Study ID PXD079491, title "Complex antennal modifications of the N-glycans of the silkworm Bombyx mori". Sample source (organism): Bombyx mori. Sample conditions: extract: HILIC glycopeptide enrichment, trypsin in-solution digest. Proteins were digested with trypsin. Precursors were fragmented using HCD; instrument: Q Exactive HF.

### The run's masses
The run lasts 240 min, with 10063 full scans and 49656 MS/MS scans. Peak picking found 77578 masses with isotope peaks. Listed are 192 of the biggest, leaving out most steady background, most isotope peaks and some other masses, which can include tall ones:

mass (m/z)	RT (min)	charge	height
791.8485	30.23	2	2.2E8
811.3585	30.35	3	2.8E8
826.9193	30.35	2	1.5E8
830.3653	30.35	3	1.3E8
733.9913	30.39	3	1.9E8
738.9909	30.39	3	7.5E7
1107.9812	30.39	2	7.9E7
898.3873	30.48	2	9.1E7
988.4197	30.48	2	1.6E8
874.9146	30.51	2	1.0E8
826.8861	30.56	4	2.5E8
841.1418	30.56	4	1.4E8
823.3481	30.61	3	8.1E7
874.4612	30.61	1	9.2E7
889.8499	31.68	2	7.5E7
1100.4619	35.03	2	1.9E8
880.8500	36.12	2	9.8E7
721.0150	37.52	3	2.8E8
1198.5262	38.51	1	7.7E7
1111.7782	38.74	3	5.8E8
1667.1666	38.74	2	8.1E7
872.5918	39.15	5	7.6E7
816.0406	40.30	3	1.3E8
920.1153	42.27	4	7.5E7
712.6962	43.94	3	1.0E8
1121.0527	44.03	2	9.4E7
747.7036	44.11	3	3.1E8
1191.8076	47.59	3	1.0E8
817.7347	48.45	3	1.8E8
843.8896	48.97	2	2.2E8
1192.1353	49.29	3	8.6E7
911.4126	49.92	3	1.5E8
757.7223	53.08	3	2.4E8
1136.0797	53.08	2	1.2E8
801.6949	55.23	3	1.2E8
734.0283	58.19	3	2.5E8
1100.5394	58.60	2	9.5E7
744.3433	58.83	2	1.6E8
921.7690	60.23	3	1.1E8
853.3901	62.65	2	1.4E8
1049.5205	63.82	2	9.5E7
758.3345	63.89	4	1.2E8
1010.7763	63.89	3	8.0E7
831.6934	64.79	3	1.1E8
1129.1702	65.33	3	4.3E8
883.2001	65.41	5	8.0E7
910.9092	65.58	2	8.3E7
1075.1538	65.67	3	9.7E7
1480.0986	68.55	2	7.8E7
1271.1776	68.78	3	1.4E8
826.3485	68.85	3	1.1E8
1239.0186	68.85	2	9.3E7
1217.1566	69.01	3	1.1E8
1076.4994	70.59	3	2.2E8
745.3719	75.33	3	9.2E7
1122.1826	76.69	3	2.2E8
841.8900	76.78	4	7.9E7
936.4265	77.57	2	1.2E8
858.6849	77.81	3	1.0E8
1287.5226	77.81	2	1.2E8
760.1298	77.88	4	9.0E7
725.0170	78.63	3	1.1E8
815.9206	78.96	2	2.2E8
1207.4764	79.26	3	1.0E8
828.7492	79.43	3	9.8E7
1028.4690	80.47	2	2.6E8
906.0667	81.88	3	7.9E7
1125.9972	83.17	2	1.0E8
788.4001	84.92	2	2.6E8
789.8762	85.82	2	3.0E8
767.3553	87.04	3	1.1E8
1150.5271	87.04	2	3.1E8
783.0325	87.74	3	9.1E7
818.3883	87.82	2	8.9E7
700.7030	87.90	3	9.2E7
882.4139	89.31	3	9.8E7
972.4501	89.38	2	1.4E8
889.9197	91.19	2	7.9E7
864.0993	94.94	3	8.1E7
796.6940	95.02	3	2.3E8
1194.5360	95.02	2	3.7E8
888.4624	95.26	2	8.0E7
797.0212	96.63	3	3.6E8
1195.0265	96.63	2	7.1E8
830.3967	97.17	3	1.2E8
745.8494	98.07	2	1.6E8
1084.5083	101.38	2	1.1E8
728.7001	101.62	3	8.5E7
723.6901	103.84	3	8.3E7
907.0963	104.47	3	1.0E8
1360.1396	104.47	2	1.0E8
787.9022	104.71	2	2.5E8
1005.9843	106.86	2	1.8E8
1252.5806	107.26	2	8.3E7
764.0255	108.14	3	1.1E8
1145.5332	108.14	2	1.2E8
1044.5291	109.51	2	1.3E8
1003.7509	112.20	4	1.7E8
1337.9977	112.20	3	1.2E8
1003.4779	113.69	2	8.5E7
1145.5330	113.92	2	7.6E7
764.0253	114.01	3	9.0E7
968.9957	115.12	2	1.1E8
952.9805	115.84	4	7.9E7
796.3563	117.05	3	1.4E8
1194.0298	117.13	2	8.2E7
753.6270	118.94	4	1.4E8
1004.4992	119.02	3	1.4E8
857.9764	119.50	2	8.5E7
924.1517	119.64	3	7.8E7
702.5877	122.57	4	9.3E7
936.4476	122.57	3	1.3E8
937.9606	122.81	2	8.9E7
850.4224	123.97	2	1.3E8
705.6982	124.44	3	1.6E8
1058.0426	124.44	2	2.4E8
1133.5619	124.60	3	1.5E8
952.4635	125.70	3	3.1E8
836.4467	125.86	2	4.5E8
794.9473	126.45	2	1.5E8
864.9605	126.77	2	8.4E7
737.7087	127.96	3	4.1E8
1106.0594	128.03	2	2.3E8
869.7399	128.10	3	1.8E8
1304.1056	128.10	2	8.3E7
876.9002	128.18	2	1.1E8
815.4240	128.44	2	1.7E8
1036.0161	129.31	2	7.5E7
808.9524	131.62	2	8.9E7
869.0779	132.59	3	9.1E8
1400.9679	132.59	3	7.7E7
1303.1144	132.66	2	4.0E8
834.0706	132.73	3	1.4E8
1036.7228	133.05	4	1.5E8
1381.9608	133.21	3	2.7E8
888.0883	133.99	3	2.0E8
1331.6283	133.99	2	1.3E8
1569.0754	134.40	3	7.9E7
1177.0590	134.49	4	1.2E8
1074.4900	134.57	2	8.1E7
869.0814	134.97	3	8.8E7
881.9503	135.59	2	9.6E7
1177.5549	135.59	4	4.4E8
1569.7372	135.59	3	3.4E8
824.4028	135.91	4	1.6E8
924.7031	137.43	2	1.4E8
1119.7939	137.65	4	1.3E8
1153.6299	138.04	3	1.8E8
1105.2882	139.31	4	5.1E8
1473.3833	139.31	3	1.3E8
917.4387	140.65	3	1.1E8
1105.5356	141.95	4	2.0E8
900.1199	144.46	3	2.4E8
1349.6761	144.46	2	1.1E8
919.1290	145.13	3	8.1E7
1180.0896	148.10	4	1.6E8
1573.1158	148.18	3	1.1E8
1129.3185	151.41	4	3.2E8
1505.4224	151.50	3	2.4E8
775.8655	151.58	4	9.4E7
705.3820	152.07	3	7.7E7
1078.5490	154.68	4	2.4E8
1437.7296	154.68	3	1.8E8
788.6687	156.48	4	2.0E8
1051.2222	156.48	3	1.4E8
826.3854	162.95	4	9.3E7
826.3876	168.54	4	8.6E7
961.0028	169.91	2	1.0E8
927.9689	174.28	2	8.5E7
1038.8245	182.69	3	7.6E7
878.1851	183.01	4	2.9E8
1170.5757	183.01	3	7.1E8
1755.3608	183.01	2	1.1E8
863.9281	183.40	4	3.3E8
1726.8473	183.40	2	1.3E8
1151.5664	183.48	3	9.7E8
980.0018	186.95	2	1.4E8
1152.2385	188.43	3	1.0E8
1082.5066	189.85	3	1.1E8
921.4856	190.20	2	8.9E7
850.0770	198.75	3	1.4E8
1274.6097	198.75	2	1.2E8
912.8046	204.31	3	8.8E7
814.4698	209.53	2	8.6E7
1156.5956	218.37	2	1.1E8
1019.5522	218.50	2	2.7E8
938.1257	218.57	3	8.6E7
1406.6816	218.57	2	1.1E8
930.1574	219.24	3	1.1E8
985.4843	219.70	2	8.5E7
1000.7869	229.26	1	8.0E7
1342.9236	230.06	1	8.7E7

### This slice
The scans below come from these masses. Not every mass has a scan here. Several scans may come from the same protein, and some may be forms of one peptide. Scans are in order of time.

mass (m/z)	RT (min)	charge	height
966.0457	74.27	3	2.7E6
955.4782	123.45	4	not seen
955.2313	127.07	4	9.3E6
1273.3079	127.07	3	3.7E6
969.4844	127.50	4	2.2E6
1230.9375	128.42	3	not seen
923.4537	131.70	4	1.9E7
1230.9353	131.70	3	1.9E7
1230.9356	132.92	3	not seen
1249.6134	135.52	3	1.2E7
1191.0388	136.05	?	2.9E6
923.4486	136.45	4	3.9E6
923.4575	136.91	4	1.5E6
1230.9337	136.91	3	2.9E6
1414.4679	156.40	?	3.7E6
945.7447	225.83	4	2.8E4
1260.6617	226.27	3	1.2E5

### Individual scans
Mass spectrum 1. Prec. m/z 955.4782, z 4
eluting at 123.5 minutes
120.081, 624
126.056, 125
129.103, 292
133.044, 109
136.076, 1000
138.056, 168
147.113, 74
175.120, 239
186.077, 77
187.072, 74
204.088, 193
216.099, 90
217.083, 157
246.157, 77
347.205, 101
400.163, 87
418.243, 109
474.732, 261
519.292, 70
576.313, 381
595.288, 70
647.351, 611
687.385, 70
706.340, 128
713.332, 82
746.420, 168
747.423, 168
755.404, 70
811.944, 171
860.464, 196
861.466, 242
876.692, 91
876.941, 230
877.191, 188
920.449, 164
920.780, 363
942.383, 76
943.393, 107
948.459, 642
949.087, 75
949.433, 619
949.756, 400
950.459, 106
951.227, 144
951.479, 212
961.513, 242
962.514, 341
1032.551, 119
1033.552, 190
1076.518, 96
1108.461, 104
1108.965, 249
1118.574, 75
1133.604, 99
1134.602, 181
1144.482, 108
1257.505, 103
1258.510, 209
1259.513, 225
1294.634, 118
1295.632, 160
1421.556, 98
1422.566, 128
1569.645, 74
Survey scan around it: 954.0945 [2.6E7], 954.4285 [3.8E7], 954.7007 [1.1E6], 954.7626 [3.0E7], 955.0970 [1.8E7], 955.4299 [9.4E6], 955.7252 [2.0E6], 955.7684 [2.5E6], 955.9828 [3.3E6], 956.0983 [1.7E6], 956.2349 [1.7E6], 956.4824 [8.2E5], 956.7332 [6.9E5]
Annotated peaks:
175.120  y1
595.288  y4
948.459  y7
474.732  y7^2
1076.518  y8
755.404  b13^2
811.944  b14^2
860.464  b15^2
120.081  immonium F
136.076  immonium Y
Rank 1: KVSLKPEQQVEDQLPLEQNFNNYQPQQQEYR at M+1 (15%) or KVSLKPEQQVEDQLPLEQN(+0.98)FNNYQPQQQEYR (15%) or KVSLKPEQQVEDQLPLEQNFN(+0.98)NYQPQQQEYR (15%) or KVSLKPEQQVEDQLPLEQNFNN(+0.98)YQPQQQEYR (10%)

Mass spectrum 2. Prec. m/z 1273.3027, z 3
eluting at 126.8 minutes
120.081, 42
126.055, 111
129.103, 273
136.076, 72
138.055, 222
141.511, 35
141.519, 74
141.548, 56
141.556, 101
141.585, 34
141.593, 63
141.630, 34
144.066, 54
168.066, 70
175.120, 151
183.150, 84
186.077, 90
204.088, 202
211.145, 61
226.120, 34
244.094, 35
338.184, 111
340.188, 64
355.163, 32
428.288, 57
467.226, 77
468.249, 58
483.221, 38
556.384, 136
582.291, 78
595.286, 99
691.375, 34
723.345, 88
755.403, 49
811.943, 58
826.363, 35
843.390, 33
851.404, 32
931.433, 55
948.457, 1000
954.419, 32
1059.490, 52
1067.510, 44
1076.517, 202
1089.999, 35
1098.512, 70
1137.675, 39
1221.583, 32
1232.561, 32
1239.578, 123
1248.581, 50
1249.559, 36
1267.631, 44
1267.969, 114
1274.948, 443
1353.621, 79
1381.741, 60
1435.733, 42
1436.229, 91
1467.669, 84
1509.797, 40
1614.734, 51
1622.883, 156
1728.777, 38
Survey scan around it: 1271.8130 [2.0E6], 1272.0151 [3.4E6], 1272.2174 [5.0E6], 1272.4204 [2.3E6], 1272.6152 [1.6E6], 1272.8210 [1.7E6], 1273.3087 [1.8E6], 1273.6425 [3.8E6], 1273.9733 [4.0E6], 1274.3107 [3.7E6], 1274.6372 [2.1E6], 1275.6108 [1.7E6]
Annotated peaks:
175.120  y1
338.184  y2
467.226  y3
595.286  y4
723.345  y5
851.404  y6
948.457  y7
1076.517  y8
1239.578  y9
1353.621  y10
1467.669  y11
1614.734  y12
1728.777  y13
1098.512  y17^2
428.288  b4
556.384  b5
1137.675  b10
1381.741  b12
691.375  b12^2
1509.797  b13
755.403  b13^2
1622.883  b14
811.943  b14^2
1435.733  b24^2
931.433  y7-NH3
1059.490  y8-NH3
1089.999  y17-NH3^2
211.145  b2-NH3
1267.631  parent-NH3^3
226.120  internal-QP
244.094  internal-DQ
340.188  internal-PLE
355.163  internal-PEQ
468.249  internal-PLEQ
483.221  internal-PEQQ
582.291  internal-PEQQV
120.081  immonium F
136.076  immonium Y
1267.969  parent-NH3^3 M+1
1436.229  b24^2 M+1
Rank 1: KVSLKPEQQVEDQLPLEQNFNNYQPQQQEYR (99%)

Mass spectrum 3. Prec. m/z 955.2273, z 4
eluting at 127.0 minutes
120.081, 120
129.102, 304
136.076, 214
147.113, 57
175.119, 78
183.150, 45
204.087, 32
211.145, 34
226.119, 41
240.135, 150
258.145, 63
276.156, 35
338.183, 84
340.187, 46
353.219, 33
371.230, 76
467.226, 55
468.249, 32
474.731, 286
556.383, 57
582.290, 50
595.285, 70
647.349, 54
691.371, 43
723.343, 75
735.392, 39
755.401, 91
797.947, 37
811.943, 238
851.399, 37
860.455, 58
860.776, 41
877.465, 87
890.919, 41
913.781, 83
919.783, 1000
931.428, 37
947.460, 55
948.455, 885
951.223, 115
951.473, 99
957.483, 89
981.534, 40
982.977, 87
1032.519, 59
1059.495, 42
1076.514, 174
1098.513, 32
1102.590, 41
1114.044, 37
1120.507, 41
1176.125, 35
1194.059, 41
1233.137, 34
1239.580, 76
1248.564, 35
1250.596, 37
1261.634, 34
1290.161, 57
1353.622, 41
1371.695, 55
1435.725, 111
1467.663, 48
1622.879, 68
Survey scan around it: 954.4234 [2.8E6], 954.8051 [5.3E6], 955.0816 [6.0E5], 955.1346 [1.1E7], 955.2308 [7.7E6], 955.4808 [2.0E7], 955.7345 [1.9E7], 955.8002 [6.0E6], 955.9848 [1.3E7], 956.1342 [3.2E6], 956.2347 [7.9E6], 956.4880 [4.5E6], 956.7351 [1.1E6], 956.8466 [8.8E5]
Same neutral mass as scan 2, at another charge and at about the same time. Shared peaks include that scan's y5, y6, y7, y8, y9, y10, y11 and y17^2.
Annotated peaks:
175.119  y1
338.183  y2
467.226  y3
595.285  y4
723.343  y5
851.399  y6
948.455  y7
474.731  y7^2
1076.514  y8
1239.580  y9
1353.622  y10
1467.663  y11
1098.513  y17^2
556.383  b5
691.371  b12^2
755.401  b13^2
1622.879  b14
811.943  b14^2
981.534  b17^2
1102.590  b19^2
735.392  b19^3
1176.125  b20^2
1233.137  b21^2
1290.161  b22^2
1371.695  b23^2
1435.725  b24^2
957.483  b24^3
1032.519  b26^3
931.428  y7-NH3
1059.495  y8-NH3
211.145  b2-NH3
226.119  internal-QP
340.187  internal-PLE
468.249  internal-PLEQ
582.290  internal-PEQQV
120.081  immonium F
136.076  immonium Y
Rank 1: KVSLKPEQQVEDQLPLEQNFNNYQPQQQEYR (99%)

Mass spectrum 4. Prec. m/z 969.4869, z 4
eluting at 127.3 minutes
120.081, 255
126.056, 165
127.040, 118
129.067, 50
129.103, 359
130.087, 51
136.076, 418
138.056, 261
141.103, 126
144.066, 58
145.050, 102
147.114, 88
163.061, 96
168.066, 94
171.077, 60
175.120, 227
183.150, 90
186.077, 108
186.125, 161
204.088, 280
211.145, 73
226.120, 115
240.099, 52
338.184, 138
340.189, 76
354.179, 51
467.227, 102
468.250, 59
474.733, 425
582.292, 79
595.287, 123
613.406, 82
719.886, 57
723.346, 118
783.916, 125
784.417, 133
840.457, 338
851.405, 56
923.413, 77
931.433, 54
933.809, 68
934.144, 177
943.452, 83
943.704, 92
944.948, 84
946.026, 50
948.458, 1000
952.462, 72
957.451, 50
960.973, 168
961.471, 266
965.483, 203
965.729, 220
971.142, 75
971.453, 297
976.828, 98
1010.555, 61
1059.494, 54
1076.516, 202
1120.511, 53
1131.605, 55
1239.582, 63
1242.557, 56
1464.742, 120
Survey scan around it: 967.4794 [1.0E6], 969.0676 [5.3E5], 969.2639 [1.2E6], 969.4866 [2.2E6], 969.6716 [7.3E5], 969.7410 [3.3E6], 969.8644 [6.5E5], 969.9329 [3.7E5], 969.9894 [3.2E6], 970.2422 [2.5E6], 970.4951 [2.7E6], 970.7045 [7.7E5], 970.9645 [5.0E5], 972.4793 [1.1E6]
Annotated peaks:
175.120  y1
338.184  y2
467.227  y3
595.287  y4
723.346  y5
851.405  y6
948.458  y7
474.733  y7^2
1076.516  y8
1239.582  y9
186.125  b1
613.406  b5
719.886  b12^2
783.916  b13^2
840.457  b14^2
933.809  b23^3
931.433  y7-NH3
1059.494  y8-NH3
183.150  internal-LP-CO
211.145  internal-LP
226.120  internal-QP
340.189  internal-PLE
354.179  internal-QPQ
468.250  internal-PLEQ
582.292  internal-PEQQV
120.081  immonium F
136.076  immonium Y
784.417  b13^2 M+1
934.144  b23^3 M+1
Rank 1: (+57.02)-KVSLKPEQQVEDQLPLEQNFNNYQPQQQEYR (30%)

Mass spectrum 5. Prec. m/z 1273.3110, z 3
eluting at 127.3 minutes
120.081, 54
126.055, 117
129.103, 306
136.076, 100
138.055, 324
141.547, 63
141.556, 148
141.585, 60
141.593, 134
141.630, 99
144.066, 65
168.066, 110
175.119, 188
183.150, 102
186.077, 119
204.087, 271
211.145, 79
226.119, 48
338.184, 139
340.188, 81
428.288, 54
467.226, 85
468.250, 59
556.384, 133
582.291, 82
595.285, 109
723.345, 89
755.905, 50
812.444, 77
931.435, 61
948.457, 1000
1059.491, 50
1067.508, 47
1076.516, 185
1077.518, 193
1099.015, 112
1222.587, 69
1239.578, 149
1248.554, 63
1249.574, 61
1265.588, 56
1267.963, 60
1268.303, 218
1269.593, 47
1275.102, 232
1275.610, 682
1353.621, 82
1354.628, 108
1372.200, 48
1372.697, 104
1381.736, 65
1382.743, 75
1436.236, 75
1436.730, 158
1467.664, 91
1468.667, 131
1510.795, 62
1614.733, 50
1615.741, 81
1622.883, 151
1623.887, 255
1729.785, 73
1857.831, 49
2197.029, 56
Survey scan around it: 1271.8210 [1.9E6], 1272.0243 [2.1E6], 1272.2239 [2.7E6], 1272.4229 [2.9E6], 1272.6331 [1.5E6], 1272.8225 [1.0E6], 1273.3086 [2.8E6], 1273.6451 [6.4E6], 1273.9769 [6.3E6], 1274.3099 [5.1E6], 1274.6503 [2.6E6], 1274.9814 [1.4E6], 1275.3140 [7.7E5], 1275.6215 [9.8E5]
Same precursor as scan 2 and at about the same time. Recurring here: that scan's y4, y5, y7, y8, y9, y10, y11 and y12.
Annotated peaks:
175.119  y1
338.184  y2
467.226  y3
595.285  y4
723.345  y5
948.457  y7
1076.516  y8
1239.578  y9
1353.621  y10
1467.664  y11
1614.733  y12
428.288  b4
556.384  b5
1381.736  b12
1622.883  b14
931.435  y7-NH3
1059.491  y8-NH3
211.145  b2-NH3
340.188  internal-PLE
468.250  internal-PLEQ
582.291  internal-PEQQV
120.081  immonium F
136.076  immonium Y
1077.518  y8 M+1
1354.628  y10 M+1
1382.743  b12 M+1
1468.667  y11 M+1
1615.741  y12 M+1
1623.887  b14 M+1
Rank 1: KVSLKPEQQVEDQLPLEQNFNNYQPQQQEYR (99%)

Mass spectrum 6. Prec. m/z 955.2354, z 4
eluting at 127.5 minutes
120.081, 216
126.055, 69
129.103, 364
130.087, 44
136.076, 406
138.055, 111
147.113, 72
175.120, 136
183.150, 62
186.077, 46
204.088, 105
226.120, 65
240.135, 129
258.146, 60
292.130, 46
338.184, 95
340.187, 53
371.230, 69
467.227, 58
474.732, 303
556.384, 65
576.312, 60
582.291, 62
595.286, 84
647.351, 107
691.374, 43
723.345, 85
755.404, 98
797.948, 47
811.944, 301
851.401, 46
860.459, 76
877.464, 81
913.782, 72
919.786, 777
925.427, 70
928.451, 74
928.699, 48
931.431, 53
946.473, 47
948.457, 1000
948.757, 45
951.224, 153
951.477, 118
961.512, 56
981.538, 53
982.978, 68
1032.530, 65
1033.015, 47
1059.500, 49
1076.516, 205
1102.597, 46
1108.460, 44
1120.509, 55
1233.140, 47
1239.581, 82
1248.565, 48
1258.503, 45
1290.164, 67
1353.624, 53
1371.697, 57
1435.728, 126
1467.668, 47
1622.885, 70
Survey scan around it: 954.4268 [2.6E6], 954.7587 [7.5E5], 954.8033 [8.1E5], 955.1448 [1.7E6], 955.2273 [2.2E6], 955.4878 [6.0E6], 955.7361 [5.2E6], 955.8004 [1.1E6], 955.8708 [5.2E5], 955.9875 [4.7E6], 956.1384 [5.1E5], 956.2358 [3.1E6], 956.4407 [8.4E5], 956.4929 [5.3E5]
Same neutral mass as scan 5, at another charge and at about the same time. The peaks in common include scan 5's y3, y4, y5, y7, y8, y9, y10 and y11.
Annotated peaks:
175.120  y1
338.184  y2
467.227  y3
595.286  y4
723.345  y5
851.401  y6
948.457  y7
474.732  y7^2
1076.516  y8
1239.581  y9
1353.624  y10
1467.668  y11
556.384  b5
691.374  b12^2
755.404  b13^2
1622.885  b14
811.944  b14^2
981.538  b17^2
1233.140  b21^2
1290.164  b22^2
1371.697  b23^2
1435.728  b24^2
1032.530  b26^3
931.431  y7-NH3
226.120  internal-QP
292.130  internal-YQ
340.187  internal-PLE
582.291  internal-PEQQV
120.081  immonium F
136.076  immonium Y
Rank 1: KVSLKPEQQVEDQLPLEQNFNNYQPQQQEYR (99%)
Likely also present: FDHVDVNDEGEYFC(+57.02)TATNVAGTATAR (3+), giving y6 576.312, y7 647.351, y9 860.459, y10 961.512

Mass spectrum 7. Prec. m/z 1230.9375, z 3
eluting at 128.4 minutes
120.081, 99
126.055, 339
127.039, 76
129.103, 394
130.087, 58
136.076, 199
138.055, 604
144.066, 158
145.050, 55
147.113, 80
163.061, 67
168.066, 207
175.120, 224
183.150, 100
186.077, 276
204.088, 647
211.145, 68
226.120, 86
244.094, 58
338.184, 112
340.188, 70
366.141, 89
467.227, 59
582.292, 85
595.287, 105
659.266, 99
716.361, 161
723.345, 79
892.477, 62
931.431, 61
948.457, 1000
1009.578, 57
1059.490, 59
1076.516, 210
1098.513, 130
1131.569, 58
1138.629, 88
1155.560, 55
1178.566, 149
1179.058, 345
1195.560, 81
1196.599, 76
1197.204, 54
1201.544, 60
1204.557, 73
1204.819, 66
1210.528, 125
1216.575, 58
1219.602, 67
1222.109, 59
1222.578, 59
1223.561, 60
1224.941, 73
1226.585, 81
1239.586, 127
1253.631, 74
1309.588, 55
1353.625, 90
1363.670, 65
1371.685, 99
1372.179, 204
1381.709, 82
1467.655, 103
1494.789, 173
Annotated peaks:
175.120  y1
338.184  y2
467.227  y3
595.287  y4
723.345  y5
948.457  y7
1076.516  y8
1239.586  y9
1353.625  y10
1098.513  y17^2
1009.578  b9
1381.709  b12
1494.789  b13
1371.685  b23^2
931.431  y7-NH3
1059.490  y8-NH3
1224.941  parent-NH3^3
340.188  internal-PLE
582.292  internal-PEQQV
120.081  immonium F
136.076  immonium Y
1372.179  b23^2 M+1
Rank 1: VSLKPEQQVEDQLPLEQNFNNYQPQQQEYR at M+1 (85%)

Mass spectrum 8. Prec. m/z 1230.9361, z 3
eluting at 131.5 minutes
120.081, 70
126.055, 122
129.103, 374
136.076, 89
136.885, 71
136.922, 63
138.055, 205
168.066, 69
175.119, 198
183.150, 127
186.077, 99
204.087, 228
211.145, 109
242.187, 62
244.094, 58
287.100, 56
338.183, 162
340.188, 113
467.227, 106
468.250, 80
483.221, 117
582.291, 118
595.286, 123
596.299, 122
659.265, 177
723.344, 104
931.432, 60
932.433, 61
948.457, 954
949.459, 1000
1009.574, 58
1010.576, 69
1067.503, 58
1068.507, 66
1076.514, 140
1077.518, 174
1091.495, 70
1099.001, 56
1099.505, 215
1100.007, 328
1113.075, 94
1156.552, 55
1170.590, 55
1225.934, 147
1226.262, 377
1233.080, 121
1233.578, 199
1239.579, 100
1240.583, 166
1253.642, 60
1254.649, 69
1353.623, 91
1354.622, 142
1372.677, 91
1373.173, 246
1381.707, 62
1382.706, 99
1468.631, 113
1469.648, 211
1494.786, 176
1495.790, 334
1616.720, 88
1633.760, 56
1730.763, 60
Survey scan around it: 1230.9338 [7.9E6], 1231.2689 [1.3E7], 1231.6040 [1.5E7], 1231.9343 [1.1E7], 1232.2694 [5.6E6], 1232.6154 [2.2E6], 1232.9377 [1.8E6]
Relative to scan 3, the neutral mass is about 127.09 Da lighter. Shared peaks include scan 3's y2, y3, y4, y5, y7, y8, y9 and y10.
Annotated peaks:
175.119  y1
338.183  y2
467.227  y3
595.286  y4
723.344  y5
948.457  y7
1076.514  y8
1239.579  y9
1353.623  y10
1099.001  y17^2
1009.574  b9
1253.642  b11
1381.707  b12
1494.786  b13
931.432  y7-NH3
340.188  internal-PLE
468.250  internal-PLEQ
483.221  internal-PEQQ
582.291  internal-PEQQV
120.081  immonium F
136.076  immonium Y
932.433  y7-NH3 M+1
949.459  y7 M+1
1010.576  b9 M+1
1077.518  y8 M+1
1254.649  b11 M+1
1354.622  y10 M+1
1382.706  b12 M+1
Rank 1: VSLKPEQQVEDQLPLEQNFN(+0.98)NYQPQQQEYR (50%) or VSLKPEQQVEDQLPLEQNFNN(+0.98)YQPQQQEYR (20%) or VSLKPEQQVEDQLPLEQN(+0.98)FNNYQPQQQEYR (10%)

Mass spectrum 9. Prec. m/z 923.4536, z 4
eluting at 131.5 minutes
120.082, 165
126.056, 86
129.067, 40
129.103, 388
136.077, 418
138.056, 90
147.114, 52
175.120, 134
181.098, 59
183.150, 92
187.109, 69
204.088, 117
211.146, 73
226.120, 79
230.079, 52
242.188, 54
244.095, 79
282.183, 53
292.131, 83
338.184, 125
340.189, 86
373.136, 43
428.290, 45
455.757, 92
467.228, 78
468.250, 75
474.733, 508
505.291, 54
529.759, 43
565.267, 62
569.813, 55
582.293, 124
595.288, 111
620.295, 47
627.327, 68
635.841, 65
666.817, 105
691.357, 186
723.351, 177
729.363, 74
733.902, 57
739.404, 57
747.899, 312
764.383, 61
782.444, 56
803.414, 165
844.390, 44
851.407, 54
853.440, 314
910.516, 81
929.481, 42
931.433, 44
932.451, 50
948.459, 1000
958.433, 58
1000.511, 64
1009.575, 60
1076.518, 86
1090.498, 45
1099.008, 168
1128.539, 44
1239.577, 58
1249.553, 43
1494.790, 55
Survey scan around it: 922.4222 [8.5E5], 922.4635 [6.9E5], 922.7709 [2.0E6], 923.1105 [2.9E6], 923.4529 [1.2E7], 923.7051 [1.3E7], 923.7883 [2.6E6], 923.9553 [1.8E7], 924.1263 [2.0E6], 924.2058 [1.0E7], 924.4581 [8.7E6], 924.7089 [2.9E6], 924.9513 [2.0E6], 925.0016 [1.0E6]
Annotated peaks:
175.120  y1
338.184  y2
467.228  y3
595.288  y4
723.351  y5
851.407  y6
948.459  y7
474.733  y7^2
1076.518  y8
1239.577  y9
620.295  y9^2
1099.008  y17^2
187.109  b2
428.290  b4
782.444  b7
455.757  b8^2
1009.575  b9
505.291  b9^2
569.813  b10^2
627.327  b11^2
691.357  b12^2
1494.790  b13
747.899  b13^2
931.433  y7-NH3
529.759  y8-H2O^2
1090.498  y17-NH3^2
282.183  b3-H2O
183.150  internal-LP-CO
211.146  internal-LP
226.120  internal-QP
242.188  internal-LK
244.095  internal-DQ
292.131  internal-YQ
340.189  internal-PLE
373.136  internal-EDQ
468.250  internal-PLEQ
582.293  internal-PEQQV
120.082  immonium F
136.077  immonium Y
Rank 1: VSLKPEQQVEDQLPLEQN(+0.98)FNNYQPQQQEYR (30%) or VSLKPEQQVEDQLPLEQNFN(+0.98)NYQPQQQEYR (25%) or VSLKPEQQVEDQLPLEQNFNN(+0.98)YQPQQQEYR (25%) or VSLKPEQQVEDQLPLEQ(+0.98)NFNNYQPQQQEYR (10%)

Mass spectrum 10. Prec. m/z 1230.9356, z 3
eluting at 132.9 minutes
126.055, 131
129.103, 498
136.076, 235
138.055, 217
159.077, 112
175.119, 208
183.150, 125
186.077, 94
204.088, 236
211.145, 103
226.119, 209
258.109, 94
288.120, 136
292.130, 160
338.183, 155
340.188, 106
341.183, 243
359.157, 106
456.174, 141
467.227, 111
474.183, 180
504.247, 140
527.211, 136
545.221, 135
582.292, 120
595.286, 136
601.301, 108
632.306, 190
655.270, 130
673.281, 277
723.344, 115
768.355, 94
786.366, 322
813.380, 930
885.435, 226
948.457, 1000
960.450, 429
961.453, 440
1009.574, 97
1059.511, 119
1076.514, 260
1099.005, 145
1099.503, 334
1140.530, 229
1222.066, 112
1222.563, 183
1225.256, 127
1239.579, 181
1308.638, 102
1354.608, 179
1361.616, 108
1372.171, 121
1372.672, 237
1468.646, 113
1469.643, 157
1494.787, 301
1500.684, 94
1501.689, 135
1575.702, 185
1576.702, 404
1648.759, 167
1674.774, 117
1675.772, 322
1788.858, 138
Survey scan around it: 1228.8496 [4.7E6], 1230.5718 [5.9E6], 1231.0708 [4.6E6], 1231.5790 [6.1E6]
Against scan 3, this peptide measures about 127.10 Da lighter. The peaks in common include that scan's y1, y2, y3, y4, y5, y7, y8 and y9. Moved by the same mass, divided by the ion's charge: scan 3's b24^2 to 1372.171 (b23^2 here).
Annotated peaks:
175.119  y1
338.183  y2
467.227  y3
595.286  y4
723.344  y5
948.457  y7
1076.514  y8
1239.579  y9
1354.608  y10
1468.646  y11
1099.005  y17^2
1009.574  b9
1494.787  b13
1372.171  b23^2
1222.563  y9-NH3
1225.256  parent-NH3^3
340.188  internal-PLE
582.292  internal-PEQQV
136.076  immonium Y
1099.503  y17^2 M+1
1372.672  b23^2 M+1
1469.643  y11 M+1
Rank 1: VSLKPEQQVEDQLPLEQNFNN(+0.98)YQPQQQEYR (90%)

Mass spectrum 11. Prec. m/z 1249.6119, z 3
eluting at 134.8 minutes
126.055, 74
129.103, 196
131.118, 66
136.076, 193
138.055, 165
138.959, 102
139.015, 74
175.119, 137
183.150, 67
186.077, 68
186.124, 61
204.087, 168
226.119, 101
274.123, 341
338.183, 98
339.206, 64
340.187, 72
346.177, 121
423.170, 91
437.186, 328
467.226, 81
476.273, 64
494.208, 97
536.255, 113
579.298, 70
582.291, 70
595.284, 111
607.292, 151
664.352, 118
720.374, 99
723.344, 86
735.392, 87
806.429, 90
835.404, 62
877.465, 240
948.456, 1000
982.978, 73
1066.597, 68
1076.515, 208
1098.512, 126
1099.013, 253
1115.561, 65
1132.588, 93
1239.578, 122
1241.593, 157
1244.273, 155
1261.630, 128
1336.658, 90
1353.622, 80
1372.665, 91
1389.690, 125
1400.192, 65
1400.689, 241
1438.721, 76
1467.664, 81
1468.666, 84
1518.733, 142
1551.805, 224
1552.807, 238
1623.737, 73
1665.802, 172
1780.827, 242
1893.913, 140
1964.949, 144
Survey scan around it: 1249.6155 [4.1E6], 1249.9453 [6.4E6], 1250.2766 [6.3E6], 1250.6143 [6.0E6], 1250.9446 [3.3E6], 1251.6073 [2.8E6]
Compared with scan 10, the neutral mass is about 56.03 Da heavier. The peaks in common include that scan's y1, y2, y3, y4, y5, y7, y8 and y9. Shifted by that mass, divided by the ion's charge: scan 10's b23^2 to 1400.192.
Annotated peaks:
175.119  y1
338.183  y2
467.226  y3
595.284  y4
723.344  y5
948.456  y7
1076.515  y8
1239.578  y9
1353.622  y10
1467.664  y11
1098.512  y17^2
1066.597  b9
1438.721  b12
1551.805  b13
1400.192  b23^2
226.119  b2-H2O
339.206  b3-H2O
129.103  a1
340.187  internal-PLE
582.291  internal-PEQQV
136.076  immonium Y
1099.013  y17^2 M+1
1468.666  y11 M+1
1552.807  b13 M+1
Rank 1: (+57.02)-VSLKPEQQVEDQLPLEQNFNNYQPQQQEYR (75%)

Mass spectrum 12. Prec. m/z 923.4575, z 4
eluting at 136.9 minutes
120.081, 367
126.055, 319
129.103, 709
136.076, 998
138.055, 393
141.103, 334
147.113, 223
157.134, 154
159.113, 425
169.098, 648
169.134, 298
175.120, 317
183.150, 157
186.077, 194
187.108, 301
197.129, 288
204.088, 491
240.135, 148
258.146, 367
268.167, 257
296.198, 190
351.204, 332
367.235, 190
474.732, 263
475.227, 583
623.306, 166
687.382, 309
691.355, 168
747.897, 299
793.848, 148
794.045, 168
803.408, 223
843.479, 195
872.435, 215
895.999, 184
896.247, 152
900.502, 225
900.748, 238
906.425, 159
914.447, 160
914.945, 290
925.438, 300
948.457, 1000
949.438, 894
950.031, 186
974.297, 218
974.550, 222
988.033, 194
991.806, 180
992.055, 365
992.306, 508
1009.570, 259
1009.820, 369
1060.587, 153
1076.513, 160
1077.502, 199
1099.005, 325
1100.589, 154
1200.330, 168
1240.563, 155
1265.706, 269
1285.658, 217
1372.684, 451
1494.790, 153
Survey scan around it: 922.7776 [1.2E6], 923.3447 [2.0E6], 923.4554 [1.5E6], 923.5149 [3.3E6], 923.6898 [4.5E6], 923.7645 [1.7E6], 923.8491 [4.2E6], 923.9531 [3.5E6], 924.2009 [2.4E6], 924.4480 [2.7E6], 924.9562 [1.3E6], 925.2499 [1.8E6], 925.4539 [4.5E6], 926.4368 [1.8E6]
Annotated peaks:
175.120  y1
948.457  y7
474.732  y7^2
1077.502  y8
1240.563  y9
1099.005  y17^2
187.108  b2
1009.570  b9
691.355  b12^2
1494.790  b13
747.897  b13^2
169.098  b2-H2O
159.113  a2
120.081  immonium F
136.076  immonium Y
Rank 1: VSLKPEQQVEDQLPLEQNFNNYQ(+0.98)PQQQEYR (25%) or VSLKPEQQVEDQLPLEQNFNNYQPQQQ(+0.98)EYR (15%) or VSLKPEQQVEDQLPLEQNFNNYQPQQ(+0.98)QEYR (15%) or VSLKPEQQVEDQLPLEQNFNNYQPQ(+0.98)QQEYR (15%)

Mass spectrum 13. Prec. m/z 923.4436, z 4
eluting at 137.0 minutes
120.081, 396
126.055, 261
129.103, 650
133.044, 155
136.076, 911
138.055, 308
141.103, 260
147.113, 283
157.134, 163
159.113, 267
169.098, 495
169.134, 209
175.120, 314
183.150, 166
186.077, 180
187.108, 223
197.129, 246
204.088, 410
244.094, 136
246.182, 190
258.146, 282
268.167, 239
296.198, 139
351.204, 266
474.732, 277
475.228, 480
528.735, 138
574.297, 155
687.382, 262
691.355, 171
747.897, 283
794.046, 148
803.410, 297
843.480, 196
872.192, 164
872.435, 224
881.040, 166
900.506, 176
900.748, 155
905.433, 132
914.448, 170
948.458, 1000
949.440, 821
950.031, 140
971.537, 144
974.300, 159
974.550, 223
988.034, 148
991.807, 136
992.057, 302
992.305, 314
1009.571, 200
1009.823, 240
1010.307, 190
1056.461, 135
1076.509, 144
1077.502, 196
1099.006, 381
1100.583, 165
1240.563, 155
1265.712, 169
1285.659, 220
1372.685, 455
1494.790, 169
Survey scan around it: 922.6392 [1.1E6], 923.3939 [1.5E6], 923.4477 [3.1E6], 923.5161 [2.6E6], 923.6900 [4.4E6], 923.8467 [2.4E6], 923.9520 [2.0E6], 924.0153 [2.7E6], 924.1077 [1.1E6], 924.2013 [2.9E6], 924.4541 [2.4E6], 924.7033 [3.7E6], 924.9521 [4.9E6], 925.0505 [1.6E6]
Annotated peaks:
175.120  y1
948.458  y7
474.732  y7^2
1077.502  y8
1240.563  y9
1099.006  y17^2
187.108  b2
1009.571  b9
691.355  b12^2
1494.790  b13
747.897  b13^2
169.098  b2-H2O
159.113  a2
120.081  immonium F
136.076  immonium Y
Rank 1: VSLKPEQQVEDQLPLEQNFNNYQ(+0.98)PQQQEYR (25%) or VSLKPEQQVEDQLPLEQNFNNYQPQQ(+0.98)QEYR (20%) or VSLKPEQQVEDQLPLEQNFNNYQPQQQ(+0.98)EYR (20%) or VSLKPEQQVEDQLPLEQNFNNYQPQ(+0.98)QQEYR (15%)

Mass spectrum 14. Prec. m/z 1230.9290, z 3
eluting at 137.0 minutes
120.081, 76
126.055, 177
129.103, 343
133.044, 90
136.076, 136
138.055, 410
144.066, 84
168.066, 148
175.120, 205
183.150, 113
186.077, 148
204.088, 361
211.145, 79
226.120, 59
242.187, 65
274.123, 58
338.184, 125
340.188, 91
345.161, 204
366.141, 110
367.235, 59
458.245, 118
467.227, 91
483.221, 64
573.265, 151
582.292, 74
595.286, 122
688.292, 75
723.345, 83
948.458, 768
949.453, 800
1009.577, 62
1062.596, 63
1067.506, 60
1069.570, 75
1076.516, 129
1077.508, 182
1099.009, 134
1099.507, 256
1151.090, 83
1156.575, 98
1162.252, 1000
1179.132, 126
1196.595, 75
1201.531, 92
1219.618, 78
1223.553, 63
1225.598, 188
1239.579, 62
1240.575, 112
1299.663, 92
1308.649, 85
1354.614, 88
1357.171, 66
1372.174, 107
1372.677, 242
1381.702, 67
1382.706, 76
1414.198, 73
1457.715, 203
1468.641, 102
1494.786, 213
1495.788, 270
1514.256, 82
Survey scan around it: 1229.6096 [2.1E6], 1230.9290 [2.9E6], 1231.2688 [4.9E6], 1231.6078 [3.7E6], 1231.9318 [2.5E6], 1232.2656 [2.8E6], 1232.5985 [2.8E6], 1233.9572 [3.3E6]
Same precursor as scan 10, but 4 min later. Recurring here: scan 10's y4, y5, y7, y8, y9, y10, y11 and y17^2.
Annotated peaks:
175.120  y1
338.184  y2
467.227  y3
595.286  y4
723.345  y5
948.458  y7
1076.516  y8
1239.579  y9
1354.614  y10
1468.641  y11
1099.009  y17^2
1009.577  b9
1381.702  b12
1494.786  b13
1372.174  b23^2
340.188  internal-PLE
483.221  internal-PEQQ
582.292  internal-PEQQV
120.081  immonium F
136.076  immonium Y
949.453  y7 M+1
1099.507  y17^2 M+1
1372.677  b23^2 M+1
1382.706  b12 M+1
1495.788  b13 M+1
Rank 1: VSLKPEQQVEDQLPLEQNFNN(+0.98)YQPQQQEYR (75%) or VSLKPEQQVEDQLPLEQNFNNYQ(+0.98)PQQQEYR (5%)

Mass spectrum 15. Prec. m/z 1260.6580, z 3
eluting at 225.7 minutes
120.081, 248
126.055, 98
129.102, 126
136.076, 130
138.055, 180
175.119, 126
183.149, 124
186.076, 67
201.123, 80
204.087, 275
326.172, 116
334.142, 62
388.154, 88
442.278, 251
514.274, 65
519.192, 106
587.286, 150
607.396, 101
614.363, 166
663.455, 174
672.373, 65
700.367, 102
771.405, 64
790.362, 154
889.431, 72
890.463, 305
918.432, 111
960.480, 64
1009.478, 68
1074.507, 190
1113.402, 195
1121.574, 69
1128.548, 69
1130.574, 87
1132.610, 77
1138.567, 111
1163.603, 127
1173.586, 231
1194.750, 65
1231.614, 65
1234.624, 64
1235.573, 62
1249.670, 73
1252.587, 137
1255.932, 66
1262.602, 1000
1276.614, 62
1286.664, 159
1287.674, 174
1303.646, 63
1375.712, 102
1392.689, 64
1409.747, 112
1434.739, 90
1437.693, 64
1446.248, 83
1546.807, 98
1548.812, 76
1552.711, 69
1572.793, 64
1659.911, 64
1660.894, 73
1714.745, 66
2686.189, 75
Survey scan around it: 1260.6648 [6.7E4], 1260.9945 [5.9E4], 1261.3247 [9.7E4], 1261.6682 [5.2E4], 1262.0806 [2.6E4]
Annotated peaks:
890.463  y9
1287.674  y13
334.142  b3
790.362  b7
889.431  b8
1074.507  b10
1173.586  b11
1286.664  b12
1546.807  b14
1659.911  b15
326.172  internal-PID
587.286  internal-PIDGGF
120.081  immonium F
Rank 1: FGEVEEVVNAVIFLLC(+57.02)DSASLISGVQLPIDGGFLAT (90%)

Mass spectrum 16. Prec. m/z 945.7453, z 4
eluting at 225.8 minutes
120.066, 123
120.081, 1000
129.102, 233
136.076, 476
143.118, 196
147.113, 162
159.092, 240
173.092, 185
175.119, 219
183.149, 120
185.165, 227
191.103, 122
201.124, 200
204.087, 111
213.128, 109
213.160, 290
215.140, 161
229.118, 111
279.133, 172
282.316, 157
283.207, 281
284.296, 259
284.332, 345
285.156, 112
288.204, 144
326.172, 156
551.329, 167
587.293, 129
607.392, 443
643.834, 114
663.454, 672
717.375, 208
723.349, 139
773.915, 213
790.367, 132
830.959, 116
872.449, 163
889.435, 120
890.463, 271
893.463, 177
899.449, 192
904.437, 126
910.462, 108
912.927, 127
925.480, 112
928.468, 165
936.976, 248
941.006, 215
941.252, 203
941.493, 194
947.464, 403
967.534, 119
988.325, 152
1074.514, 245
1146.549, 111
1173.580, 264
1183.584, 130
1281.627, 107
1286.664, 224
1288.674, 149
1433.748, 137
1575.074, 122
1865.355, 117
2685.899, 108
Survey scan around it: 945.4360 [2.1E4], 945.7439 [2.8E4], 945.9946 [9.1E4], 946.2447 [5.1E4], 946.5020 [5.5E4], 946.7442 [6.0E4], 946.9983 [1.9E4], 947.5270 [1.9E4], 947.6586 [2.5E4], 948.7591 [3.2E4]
Same neutral mass as scan 15, at another charge and at about the same time. Recurring here: scan 15's b7, b8, b10, b11, b12 and y9.
Annotated peaks:
120.066  y1
191.103  y2
890.463  y9
790.367  b7
889.435  b8
1074.514  b10
1173.580  b11
1286.664  b12
173.092  y2-H2O
872.449  y9-H2O
941.493  parent-NH3^4
285.156  internal-VNA
326.172  internal-PID
120.081  immonium F
Rank 1: FGEVEEVVNAVIFLLC(+57.02)DSASLISGVQLPIDGGFLAT (90%)

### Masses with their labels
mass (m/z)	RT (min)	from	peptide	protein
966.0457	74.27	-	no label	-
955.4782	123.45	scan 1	KVSLKPEQQVEDQLPLEQNFNNYQPQQQEYR at M+1 (only a guess)	BmorCPR34, if the peptide is right
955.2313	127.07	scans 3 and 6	KVSLKPEQQVEDQLPLEQNFNNYQPQQQEYR	BmorCPR34
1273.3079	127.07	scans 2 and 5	KVSLKPEQQVEDQLPLEQNFNNYQPQQQEYR	BmorCPR34
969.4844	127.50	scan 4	(+57.02)-KVSLKPEQQVEDQLPLEQNFNNYQPQQQEYR (only a guess)	BmorCPR34, if the peptide is right
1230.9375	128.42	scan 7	VSLKPEQQVEDQLPLEQNFNNYQPQQQEYR at M+1	BmorCPR34
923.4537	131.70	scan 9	VSLKPEQQVEDQLPLEQN(+0.98)FNNYQPQQQEYR (site uncertain)	BmorCPR34
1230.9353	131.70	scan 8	VSLKPEQQVEDQLPLEQNFN(+0.98)NYQPQQQEYR (site uncertain)	BmorCPR34
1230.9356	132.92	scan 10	VSLKPEQQVEDQLPLEQNFNN(+0.98)YQPQQQEYR	BmorCPR34
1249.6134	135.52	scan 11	(+57.02)-VSLKPEQQVEDQLPLEQNFNNYQPQQQEYR (uncertain)	BmorCPR34, if the peptide is right
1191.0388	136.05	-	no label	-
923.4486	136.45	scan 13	VSLKPEQQVEDQLPLEQNFNNYQ(+0.98)PQQQEYR (only a guess)	BmorCPR34, if the peptide is right
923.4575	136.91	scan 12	VSLKPEQQVEDQLPLEQNFNNYQ(+0.98)PQQQEYR (only a guess)	BmorCPR34, if the peptide is right
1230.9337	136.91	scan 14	VSLKPEQQVEDQLPLEQNFNN(+0.98)YQPQQQEYR (uncertain)	BmorCPR34, if the peptide is right
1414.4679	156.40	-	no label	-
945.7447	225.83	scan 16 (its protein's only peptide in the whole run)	FGEVEEVVNAVIFLLC(+57.02)DSASLISGVQLPIDGGFLAT	Dicarbonyl L-xylulose reductase (Q1HPW6) (rests on one peptide)
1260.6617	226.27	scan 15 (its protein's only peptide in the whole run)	FGEVEEVVNAVIFLLC(+57.02)DSASLISGVQLPIDGGFLAT	Dicarbonyl L-xylulose reductase (Q1HPW6) (rests on one peptide)

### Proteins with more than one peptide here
- Scans 2, 3, 5, 6, 7, 8, 9 and 10: 2 peptides of Putative cuticle protein (BmorCPR34, C0H6M6). These scans cover residues 21-51 of its 207 residues. Scans 1, 4, 11, 12, 13 and 14 may belong here too.